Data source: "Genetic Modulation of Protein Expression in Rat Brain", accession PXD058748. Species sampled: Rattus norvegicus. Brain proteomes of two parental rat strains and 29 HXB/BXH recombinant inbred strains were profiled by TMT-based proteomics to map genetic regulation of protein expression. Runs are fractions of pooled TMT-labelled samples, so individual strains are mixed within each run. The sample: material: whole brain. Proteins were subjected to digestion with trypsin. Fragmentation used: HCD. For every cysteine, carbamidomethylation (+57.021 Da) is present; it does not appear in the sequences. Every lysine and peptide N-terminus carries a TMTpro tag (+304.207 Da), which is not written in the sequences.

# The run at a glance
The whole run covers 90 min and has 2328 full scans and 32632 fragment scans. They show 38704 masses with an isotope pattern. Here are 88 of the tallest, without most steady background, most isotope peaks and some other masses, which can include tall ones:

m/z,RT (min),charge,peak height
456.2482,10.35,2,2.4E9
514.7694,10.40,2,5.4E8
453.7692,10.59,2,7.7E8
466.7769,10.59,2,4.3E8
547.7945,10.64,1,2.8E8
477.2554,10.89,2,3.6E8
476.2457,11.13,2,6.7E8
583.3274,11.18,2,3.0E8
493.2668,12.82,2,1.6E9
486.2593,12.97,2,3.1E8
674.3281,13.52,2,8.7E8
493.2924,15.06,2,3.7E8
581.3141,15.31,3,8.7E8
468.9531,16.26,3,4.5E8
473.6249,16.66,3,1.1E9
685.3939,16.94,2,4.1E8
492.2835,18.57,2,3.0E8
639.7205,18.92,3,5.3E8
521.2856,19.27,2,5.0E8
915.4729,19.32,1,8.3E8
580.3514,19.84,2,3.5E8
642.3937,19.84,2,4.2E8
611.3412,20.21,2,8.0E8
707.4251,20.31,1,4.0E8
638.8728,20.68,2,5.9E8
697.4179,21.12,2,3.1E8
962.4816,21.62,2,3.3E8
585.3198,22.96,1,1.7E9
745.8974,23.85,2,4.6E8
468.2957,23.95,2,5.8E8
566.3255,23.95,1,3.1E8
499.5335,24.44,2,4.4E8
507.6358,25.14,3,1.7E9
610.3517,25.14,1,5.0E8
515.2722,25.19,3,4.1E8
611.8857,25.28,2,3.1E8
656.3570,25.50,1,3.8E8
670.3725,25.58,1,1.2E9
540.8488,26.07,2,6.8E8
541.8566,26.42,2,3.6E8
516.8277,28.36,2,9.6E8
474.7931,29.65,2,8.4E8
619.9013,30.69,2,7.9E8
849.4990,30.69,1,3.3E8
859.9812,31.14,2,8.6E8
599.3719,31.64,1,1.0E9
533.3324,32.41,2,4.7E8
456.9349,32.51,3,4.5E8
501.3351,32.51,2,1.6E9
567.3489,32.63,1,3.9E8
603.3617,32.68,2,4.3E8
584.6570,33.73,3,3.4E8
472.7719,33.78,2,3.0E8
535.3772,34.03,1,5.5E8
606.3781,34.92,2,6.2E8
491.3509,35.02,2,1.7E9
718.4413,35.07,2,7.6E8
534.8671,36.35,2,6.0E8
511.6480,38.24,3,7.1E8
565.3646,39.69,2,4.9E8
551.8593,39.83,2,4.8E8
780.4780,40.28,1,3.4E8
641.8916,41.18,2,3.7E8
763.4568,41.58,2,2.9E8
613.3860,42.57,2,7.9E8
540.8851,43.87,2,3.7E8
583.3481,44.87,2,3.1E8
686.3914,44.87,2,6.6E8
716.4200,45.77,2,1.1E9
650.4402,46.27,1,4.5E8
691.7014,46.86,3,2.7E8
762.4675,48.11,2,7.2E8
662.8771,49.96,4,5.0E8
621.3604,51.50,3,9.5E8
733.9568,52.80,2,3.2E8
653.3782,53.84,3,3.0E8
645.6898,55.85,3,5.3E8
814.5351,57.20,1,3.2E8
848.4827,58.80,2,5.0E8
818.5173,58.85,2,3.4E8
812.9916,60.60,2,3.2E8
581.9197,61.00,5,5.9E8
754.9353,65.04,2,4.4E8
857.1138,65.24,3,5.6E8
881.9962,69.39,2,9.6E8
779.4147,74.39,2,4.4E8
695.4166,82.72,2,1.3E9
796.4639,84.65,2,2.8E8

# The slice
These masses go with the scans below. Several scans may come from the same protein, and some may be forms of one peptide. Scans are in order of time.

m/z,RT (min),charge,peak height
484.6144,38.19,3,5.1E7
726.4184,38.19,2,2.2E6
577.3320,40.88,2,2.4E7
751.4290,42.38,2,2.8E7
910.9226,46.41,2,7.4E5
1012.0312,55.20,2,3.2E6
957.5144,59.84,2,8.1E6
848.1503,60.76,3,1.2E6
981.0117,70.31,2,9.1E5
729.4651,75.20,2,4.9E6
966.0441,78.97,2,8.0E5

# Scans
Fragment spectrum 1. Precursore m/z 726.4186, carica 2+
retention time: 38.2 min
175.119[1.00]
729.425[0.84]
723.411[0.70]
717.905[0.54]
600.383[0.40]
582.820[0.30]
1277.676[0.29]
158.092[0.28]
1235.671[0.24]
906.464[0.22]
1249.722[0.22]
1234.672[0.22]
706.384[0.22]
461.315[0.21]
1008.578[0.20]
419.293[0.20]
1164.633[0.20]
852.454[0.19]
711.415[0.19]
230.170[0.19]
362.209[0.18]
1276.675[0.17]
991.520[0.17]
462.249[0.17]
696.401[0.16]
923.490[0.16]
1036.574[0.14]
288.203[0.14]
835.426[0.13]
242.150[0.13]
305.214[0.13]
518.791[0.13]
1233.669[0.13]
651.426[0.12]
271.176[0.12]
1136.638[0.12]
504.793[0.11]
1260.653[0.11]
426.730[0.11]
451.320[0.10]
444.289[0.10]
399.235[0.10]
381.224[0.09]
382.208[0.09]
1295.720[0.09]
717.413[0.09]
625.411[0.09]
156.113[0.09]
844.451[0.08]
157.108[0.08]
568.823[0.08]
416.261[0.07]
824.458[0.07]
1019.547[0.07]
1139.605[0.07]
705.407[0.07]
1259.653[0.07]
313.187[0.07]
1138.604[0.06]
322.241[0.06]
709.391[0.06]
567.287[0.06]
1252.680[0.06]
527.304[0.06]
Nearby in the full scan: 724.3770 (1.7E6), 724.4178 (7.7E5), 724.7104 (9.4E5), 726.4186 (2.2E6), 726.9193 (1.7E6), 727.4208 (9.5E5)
Peptide call: RFDEAIQLR (prob. 0.99)
Peak assignments: y(1)-H2O = 157.108, y(1)-NH3 = 158.092, y(1) = 175.119, IQ internal = 242.150, y(2)-NH3 = 271.176, y(2) = 288.203, whole tag = 305.214, AIQ internal = 313.187, y(3)-NH3 = 399.235, y(3) = 416.261, b(4)++ = 426.730, b(1) = 461.315, b(5)++ = 462.249, b(6)++ = 518.791, b(7)++ = 582.820, y(5) = 600.383, b(3)-NH3 = 706.384, y(6)-H2O = 711.415, parent-H2O++ = 717.413, parent-NH3++ = 717.905, b(3) = 723.411, y(6) = 729.425, a(4) = 824.458, b(4)-NH3 = 835.426, y(7) = 844.451, b(4) = 852.454, b(5)-NH3 = 906.464, b(5) = 923.490, y(8) = 991.520, a(6) = 1008.578, b(6)-NH3 = 1019.547, b(6) = 1036.574, a(7) = 1136.638, b(7) = 1164.633

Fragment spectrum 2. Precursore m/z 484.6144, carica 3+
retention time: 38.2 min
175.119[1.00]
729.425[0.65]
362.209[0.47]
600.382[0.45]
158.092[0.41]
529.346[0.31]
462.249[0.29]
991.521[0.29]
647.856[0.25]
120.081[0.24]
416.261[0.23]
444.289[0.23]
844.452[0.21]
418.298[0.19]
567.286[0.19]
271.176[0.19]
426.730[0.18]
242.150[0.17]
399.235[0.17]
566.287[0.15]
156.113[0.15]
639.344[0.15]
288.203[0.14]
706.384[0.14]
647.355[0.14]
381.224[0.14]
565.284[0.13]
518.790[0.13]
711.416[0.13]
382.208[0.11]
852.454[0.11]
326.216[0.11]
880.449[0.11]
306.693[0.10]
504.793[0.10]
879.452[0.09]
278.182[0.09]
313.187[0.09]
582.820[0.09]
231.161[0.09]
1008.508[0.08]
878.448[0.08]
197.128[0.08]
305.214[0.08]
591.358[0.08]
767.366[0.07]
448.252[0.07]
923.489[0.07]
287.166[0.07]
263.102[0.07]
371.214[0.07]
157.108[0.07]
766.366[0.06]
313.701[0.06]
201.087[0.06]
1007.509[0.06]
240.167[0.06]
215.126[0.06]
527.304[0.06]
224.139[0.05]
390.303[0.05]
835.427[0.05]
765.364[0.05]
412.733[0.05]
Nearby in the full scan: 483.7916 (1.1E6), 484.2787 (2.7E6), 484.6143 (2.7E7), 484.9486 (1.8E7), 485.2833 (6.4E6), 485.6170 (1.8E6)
The same neutral mass as scan 1, in a different charge state and at about the same time. Recurring here: that scan's b(7)++, y(1), y(2), y(3), y(5), y(6), y(7) and y(8).
Peptide call: RFDEAIQLR (prob. 0.99)
Peak assignments: imm(F) = 120.081, y(1)-H2O = 157.108, y(1)-NH3 = 158.092, y(1) = 175.119, EA internal = 201.087, b(1)++ = 231.161, IQ internal = 242.150, FD internal = 263.102, y(2)-NH3 = 271.176, y(2) = 288.203, whole tag = 305.214, AIQ internal = 313.187, b(3)++ = 362.209, y(3)-NH3 = 399.235, y(3) = 416.261, b(4)++ = 426.730, b(5)++ = 462.249, b(6)++ = 518.790, y(4) = 529.346, b(7)++ = 582.820, b(2)-NH3 = 591.358, y(5) = 600.382, b(3)-NH3 = 706.384, y(6)-H2O = 711.416, y(6) = 729.425, b(4)-NH3 = 835.427, y(7) = 844.452, b(4) = 852.454, b(5) = 923.489, y(8) = 991.521

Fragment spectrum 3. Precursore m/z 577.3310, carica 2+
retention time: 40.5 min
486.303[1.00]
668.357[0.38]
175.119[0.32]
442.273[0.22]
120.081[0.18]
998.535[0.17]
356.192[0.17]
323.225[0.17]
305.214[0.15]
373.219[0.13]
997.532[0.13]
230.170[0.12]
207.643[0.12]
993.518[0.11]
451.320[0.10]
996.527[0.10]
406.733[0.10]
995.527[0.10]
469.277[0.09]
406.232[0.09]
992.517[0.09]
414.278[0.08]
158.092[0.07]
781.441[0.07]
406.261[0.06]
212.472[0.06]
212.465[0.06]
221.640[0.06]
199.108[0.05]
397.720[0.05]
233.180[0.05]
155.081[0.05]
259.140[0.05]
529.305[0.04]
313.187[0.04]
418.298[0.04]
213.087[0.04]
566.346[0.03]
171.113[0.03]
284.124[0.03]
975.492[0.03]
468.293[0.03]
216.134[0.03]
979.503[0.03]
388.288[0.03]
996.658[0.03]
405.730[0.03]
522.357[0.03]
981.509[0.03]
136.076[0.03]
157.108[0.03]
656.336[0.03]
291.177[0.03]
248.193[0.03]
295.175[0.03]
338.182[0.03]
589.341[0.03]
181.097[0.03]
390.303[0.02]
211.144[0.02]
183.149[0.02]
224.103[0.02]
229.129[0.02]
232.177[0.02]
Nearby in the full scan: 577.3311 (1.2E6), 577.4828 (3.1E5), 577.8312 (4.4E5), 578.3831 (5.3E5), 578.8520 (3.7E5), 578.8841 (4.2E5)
Peptide call: TFDLPTR (prob. 0.85)
Peak assignments: imm(F) = 120.081, y(1)-H2O = 157.108, y(1)-NH3 = 158.092, PT-CO internal = 171.113, y(1) = 175.119, PT-H2O internal = 181.097, LP-CO internal = 183.149, PT internal = 199.108, LP internal = 211.144, y(2)-NH3 = 259.140, whole tag = 305.214, y(3)-NH3 = 356.192, y(3) = 373.219, b(1) = 406.261, y(4)-H2O = 468.293, y(4)-NH3 = 469.277, y(4) = 486.303, b(3) = 668.357, b(4) = 781.441

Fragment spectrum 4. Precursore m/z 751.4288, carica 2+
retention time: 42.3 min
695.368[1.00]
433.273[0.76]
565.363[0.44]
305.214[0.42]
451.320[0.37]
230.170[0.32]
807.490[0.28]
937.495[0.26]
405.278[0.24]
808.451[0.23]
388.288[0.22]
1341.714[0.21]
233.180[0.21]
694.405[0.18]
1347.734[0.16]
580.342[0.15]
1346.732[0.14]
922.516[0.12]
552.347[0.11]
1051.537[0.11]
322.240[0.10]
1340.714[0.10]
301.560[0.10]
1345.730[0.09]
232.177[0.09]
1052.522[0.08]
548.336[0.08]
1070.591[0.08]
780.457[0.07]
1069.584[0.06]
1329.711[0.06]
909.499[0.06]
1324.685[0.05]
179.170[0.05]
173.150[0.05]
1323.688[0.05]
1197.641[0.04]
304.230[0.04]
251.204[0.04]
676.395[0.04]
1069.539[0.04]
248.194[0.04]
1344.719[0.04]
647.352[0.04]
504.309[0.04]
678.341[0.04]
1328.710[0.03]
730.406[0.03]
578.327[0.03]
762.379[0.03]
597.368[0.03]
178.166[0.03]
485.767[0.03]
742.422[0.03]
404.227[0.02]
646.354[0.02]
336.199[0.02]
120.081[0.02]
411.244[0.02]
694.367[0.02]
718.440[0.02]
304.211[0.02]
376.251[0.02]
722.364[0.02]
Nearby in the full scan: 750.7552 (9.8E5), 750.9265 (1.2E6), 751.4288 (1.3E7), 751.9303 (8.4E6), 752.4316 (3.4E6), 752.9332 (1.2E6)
Peptide call: ADFGLENK (prob. 0.70)
Peak assignments: imm(F) = 120.081, whole tag = 305.214, b(1) = 376.251, y(1) = 451.320, y(2)-NH3 = 548.336, y(2) = 565.363, y(3)-H2O = 676.395, y(3) = 694.405, b(4) = 695.368, parent-H2O++ = 742.422, a(5) = 780.457, y(4) = 807.490, b(5) = 808.451, a(6) = 909.499, b(6) = 937.495, b(7) = 1051.537

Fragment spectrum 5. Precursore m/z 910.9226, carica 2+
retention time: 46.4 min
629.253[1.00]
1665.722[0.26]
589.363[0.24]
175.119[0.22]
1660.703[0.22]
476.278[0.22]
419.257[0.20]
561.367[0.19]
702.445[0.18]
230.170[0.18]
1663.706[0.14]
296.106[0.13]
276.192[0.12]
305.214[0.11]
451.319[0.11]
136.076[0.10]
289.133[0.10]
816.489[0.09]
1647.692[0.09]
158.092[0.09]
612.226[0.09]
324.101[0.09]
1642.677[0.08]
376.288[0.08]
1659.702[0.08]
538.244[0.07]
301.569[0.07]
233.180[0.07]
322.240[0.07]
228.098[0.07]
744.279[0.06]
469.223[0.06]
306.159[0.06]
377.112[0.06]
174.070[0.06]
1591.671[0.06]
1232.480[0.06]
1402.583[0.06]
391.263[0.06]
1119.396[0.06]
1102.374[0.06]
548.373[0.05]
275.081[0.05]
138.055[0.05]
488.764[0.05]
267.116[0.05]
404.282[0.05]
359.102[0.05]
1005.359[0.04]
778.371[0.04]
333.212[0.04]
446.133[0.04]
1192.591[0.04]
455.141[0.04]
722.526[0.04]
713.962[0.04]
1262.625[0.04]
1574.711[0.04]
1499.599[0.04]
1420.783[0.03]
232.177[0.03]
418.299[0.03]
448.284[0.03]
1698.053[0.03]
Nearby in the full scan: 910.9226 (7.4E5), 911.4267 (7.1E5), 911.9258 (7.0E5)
Peptide call: NGLLNCTDCYMR (prob. 0.99)
Peak assignments: imm(Y) = 136.076, y(1)-NH3 = 158.092, y(1) = 175.119, NC internal = 275.081, y(2)-NH3 = 289.133, CY-CO internal = 296.106, whole tag = 305.214, y(2) = 306.159, CY internal = 324.101, CTD-H2O internal = 359.102, CTD internal = 377.112, a(1) = 391.263, b(1) = 419.257, a(2) = 448.284, CYM internal = 455.141, y(3) = 469.223, b(2) = 476.278, a(3) = 561.367, b(3) = 589.363, y(4)-NH3 = 612.226, y(4) = 629.253, b(4) = 702.445, y(5) = 744.279, b(5) = 816.489, y(7) = 1005.359, y(8)-NH3 = 1102.374, y(8) = 1119.396, b(8) = 1192.591, y(9) = 1232.480, y(11) = 1402.583

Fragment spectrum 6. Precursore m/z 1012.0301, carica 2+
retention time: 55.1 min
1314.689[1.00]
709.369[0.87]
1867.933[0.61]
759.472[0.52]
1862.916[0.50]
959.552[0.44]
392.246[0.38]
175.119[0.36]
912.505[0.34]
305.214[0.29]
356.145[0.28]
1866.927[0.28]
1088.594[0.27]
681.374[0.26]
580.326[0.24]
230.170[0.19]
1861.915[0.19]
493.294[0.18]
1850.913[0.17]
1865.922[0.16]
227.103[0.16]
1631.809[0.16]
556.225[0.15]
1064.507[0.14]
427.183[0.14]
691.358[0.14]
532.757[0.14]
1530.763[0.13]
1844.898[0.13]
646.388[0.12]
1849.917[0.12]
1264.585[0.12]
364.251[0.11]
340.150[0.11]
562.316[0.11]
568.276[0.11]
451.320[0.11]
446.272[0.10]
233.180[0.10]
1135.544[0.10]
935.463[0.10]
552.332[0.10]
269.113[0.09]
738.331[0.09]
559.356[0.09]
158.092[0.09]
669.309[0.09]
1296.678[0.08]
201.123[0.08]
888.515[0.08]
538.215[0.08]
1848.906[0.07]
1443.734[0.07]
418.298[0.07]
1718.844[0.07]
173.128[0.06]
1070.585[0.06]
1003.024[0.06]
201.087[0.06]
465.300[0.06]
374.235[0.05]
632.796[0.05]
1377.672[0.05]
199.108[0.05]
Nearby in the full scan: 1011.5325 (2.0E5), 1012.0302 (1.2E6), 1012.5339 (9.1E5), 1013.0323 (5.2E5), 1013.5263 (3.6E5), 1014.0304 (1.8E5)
Peptide call: STSEPEEAELSLSLAR (prob. 0.99)
Peak assignments: y(1)-NH3 = 158.092, LS-CO internal = 173.128, y(1) = 175.119, EP-CO internal = 199.108, EA internal = 201.087, LS internal = 201.123, EP internal = 227.103, whole tag = 305.214, EPE internal = 356.145, a(1) = 364.251, b(1) = 392.246, PEEA internal = 427.183, y(4) = 446.272, a(2) = 465.300, b(2) = 493.294, a(3) = 552.332, PEEAE internal = 556.225, y(5) = 559.356, b(3)-H2O = 562.316, b(3) = 580.326, y(6) = 646.388, PEEAEL internal = 669.309, a(4) = 681.374, b(4)-H2O = 691.358, b(4) = 709.369, y(7) = 759.472, y(8) = 888.515, b(6) = 935.463, y(9) = 959.552, parent-H2O++ = 1003.024, b(7) = 1064.507, y(10)-H2O = 1070.585, y(10) = 1088.594, b(8) = 1135.544, b(9) = 1264.585, y(12)-H2O = 1296.678, y(12) = 1314.689, b(10) = 1377.672, y(13) = 1443.734, y(14) = 1530.763, y(15) = 1631.809

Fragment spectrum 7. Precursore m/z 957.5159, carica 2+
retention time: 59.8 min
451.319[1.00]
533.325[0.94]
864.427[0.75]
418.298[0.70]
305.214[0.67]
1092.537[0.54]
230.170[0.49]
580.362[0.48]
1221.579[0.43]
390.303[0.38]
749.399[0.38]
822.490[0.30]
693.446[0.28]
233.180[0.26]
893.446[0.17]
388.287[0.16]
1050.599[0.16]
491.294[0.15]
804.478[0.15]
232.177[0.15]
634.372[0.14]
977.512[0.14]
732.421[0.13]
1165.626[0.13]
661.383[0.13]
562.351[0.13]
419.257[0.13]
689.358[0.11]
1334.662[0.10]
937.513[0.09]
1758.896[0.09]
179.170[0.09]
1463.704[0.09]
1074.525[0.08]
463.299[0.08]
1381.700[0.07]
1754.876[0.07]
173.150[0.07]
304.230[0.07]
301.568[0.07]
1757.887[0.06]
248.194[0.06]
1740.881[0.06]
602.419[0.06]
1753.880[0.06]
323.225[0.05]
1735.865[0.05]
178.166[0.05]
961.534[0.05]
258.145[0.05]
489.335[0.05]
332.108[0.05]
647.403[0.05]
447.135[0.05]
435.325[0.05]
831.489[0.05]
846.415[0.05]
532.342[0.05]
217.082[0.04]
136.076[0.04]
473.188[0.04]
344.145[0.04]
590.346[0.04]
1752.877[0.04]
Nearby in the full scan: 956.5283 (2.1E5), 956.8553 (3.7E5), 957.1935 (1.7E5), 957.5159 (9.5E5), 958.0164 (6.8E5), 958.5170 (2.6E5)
Peptide call: LDTDDLDEIEK (prob. 0.99)
Peak assignments: DT internal = 217.082, whole tag = 305.214, DTD internal = 332.108, DDL internal = 344.145, a(1) = 390.303, b(1) = 418.298, DTDD internal = 447.135, y(1) = 451.319, DLDE internal = 473.188, b(2) = 533.325, y(2)-H2O = 562.351, y(2) = 580.362, b(3) = 634.372, y(3) = 693.446, b(4) = 749.399, y(4)-H2O = 804.478, y(4) = 822.490, b(5)-H2O = 846.415, b(5) = 864.427, y(5) = 937.513, b(6) = 977.512, y(6) = 1050.599, b(7)-H2O = 1074.525, b(7) = 1092.537, y(7) = 1165.626, b(8) = 1221.579, b(9) = 1334.662, y(9) = 1381.700, b(10) = 1463.704

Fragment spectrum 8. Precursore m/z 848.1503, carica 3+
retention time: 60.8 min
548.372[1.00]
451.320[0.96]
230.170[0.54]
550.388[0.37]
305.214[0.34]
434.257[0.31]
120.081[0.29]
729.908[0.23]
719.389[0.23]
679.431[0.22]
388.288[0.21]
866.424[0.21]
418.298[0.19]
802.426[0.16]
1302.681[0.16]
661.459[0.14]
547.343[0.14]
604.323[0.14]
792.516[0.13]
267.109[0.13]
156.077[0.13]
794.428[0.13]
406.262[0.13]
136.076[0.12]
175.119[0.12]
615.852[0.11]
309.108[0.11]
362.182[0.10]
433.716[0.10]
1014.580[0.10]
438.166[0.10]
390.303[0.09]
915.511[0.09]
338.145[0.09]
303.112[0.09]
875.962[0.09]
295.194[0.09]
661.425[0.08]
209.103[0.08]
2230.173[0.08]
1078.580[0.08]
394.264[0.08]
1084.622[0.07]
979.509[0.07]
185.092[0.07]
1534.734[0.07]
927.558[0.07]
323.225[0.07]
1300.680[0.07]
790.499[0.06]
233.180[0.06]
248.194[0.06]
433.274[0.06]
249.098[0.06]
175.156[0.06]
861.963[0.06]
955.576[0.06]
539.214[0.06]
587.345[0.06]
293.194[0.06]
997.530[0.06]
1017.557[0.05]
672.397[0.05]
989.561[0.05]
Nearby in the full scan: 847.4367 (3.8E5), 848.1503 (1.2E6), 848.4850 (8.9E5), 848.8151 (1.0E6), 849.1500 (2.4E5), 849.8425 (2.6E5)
Peptide call: EGSKYGIDEYLEVK (prob. 0.90)
Peak assignments: imm(Y) = 136.076, whole tag = 305.214, a(1) = 406.262, b(1) = 434.257, y(1) = 451.320, y(2) = 550.388, b(5)++ = 587.345, b(6)++ = 615.852, y(3)-H2O = 661.425, b(7)++ = 672.397, y(3) = 679.431, b(8)++ = 729.908, y(4) = 792.516, b(9)++ = 794.428, b(10)++ = 875.962, y(5) = 955.576, y(6) = 1084.622
Looks chimeric with: IEGDM[+15.9949]IVCAAYAHELPK, charge 3, m/z 847.78; its peaks: b(2) = 547.343, y(2) = 548.372, y(3) = 661.459, b(4) = 719.389, y(4) = 790.499, b(5) = 866.424, y(5) = 927.558, b(6) = 979.509, b(7) = 1078.580

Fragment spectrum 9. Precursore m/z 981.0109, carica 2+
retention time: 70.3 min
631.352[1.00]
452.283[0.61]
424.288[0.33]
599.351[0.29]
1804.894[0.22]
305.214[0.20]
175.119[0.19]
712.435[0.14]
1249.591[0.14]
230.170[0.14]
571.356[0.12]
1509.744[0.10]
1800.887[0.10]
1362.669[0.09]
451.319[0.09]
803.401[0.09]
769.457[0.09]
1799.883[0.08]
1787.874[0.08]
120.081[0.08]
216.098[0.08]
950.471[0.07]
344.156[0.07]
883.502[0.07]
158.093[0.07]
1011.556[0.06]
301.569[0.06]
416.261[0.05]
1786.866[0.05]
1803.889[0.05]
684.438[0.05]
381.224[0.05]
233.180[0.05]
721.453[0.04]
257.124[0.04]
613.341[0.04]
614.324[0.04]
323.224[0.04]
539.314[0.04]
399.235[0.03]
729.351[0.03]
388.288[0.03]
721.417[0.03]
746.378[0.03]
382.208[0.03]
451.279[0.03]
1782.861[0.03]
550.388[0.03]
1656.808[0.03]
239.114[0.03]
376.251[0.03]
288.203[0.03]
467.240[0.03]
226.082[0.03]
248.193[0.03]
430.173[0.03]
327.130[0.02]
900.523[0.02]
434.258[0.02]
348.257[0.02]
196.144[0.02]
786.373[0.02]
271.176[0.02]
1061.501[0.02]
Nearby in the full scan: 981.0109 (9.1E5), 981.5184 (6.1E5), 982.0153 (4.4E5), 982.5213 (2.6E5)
Peptide call: FFLGNQFGDSQQLR (prob. 0.99)
Peak assignments: imm(F) = 120.081, y(1)-NH3 = 158.093, y(1) = 175.119, SQ internal = 216.098, QQ internal = 257.124, y(2)-NH3 = 271.176, y(2) = 288.203, whole tag = 305.214, SQQ internal = 344.156, y(3)-NH3 = 399.235, y(3) = 416.261, a(1) = 424.288, b(1) = 452.283, a(2) = 571.356, b(2) = 599.351, y(5)-H2O = 613.341, y(5)-NH3 = 614.324, y(5) = 631.352, a(3) = 684.438, b(3) = 712.435, y(6)-NH3 = 729.351, y(6) = 746.378, b(4) = 769.457, y(7)-NH3 = 786.373, y(7) = 803.401, b(5) = 883.502, y(8) = 950.471, b(6) = 1011.556, y(9)-NH3 = 1061.501, y(11) = 1249.591, y(12) = 1362.669, y(13) = 1509.744, b(12)-NH3 = 1656.808

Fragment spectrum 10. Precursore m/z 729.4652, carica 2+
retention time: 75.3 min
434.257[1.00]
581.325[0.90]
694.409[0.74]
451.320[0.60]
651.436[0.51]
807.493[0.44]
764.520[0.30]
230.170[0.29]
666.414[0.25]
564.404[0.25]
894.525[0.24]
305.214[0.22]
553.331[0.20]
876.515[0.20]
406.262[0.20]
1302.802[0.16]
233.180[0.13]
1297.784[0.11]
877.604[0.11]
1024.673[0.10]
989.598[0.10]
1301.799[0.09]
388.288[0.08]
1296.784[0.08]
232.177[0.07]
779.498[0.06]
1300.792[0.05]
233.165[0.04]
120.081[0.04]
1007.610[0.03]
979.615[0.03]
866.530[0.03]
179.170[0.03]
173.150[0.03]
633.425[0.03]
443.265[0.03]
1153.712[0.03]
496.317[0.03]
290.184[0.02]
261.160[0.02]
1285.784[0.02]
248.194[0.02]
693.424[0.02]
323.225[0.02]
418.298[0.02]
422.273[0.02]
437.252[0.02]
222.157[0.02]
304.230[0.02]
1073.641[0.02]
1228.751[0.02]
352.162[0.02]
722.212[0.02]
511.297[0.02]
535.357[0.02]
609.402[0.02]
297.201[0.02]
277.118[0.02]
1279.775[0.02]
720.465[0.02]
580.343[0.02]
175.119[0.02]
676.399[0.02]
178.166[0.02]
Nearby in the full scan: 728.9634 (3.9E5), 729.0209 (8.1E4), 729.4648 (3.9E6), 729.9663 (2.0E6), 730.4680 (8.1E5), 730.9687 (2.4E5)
Peptide call: EFILSLK (prob. 0.99)
Peak assignments: imm(F) = 120.081, FI-CO internal = 233.165, FI internal = 261.160, whole tag = 305.214, a(1) = 406.262, b(1) = 434.257, y(1) = 451.320, a(2) = 553.331, y(2) = 564.404, b(2) = 581.325, y(3)-H2O = 633.425, y(3) = 651.436, a(3) = 666.414, b(3)-H2O = 676.399, b(3) = 694.409, parent-H2O++ = 720.465, y(4) = 764.520, a(4) = 779.498, b(4) = 807.493, a(5) = 866.530, b(5)-H2O = 876.515, y(5) = 877.604, b(5) = 894.525, a(6) = 979.615, b(6)-H2O = 989.598, b(6) = 1007.610, y(6) = 1024.673

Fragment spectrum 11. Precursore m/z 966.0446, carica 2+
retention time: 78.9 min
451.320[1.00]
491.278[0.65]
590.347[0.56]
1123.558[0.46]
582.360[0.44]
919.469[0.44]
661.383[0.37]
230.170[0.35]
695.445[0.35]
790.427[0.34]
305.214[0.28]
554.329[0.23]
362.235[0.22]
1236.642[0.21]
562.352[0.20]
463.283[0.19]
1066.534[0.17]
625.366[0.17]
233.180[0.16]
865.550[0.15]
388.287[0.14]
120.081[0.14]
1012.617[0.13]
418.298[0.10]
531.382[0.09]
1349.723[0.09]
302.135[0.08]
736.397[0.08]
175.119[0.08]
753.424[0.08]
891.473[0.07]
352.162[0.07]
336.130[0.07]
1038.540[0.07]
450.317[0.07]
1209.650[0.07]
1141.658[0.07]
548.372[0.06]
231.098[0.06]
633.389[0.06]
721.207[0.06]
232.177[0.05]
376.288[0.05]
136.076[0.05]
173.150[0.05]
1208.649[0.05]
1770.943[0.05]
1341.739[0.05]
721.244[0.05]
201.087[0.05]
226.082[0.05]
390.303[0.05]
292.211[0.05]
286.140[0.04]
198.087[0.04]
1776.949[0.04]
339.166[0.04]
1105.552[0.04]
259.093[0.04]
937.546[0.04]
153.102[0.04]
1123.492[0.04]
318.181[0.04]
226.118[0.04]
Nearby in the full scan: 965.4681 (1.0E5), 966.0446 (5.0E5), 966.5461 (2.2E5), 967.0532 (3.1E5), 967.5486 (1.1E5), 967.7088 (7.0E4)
Peptide call: GEVAEEFGIIMK (prob. 0.99)
Peak assignments: imm(F) = 120.081, AE internal = 201.087, EE-CO internal = 231.098, EE internal = 259.093, whole tag = 305.214, FGI internal = 318.181, b(1) = 362.235, y(1) = 451.320, a(2) = 463.283, b(2) = 491.278, a(3) = 562.352, y(2) = 582.360, b(3) = 590.347, a(4) = 633.389, b(4) = 661.383, y(3) = 695.445, b(5) = 790.427, y(5) = 865.550, a(6) = 891.473, b(6) = 919.469, y(6) = 1012.617, a(7) = 1038.540, b(7) = 1066.534, b(8)-H2O = 1105.552, b(8) = 1123.558, y(7) = 1141.658, a(9) = 1208.649, a(9) iso1 = 1209.650, b(9) = 1236.642, y(9) = 1341.739, b(10) = 1349.723

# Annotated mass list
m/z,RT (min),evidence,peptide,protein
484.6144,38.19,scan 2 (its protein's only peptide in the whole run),RFDEAIQLR,Pfkl (rests on one peptide)
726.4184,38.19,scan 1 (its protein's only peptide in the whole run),RFDEAIQLR,Pfkl (rests on one peptide)
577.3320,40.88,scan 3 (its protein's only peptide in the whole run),TFDLPTR,Icam1 (rests on one peptide)
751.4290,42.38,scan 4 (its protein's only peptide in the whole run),ADFGLENK (uncertain),"Ppip5k2, if the peptide is right (rests on one peptide)"
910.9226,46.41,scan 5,NGLLNCTDCYMR,Limch1
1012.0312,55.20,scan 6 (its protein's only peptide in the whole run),STSEPEEAELSLSLAR,Lysmd2 (rests on one peptide)
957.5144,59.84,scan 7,LDTDDLDEIEK,Ddx19b
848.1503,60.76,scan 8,EGSKYGIDEYLEVK,Aldh5a1
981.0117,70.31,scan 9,FFLGNQFGDSQQLR,Macf1
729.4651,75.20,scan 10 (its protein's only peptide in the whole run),EFILSLK,Nln (rests on one peptide)
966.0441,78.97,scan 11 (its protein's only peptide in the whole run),GEVAEEFGIIMK,Usp8 (rests on one peptide)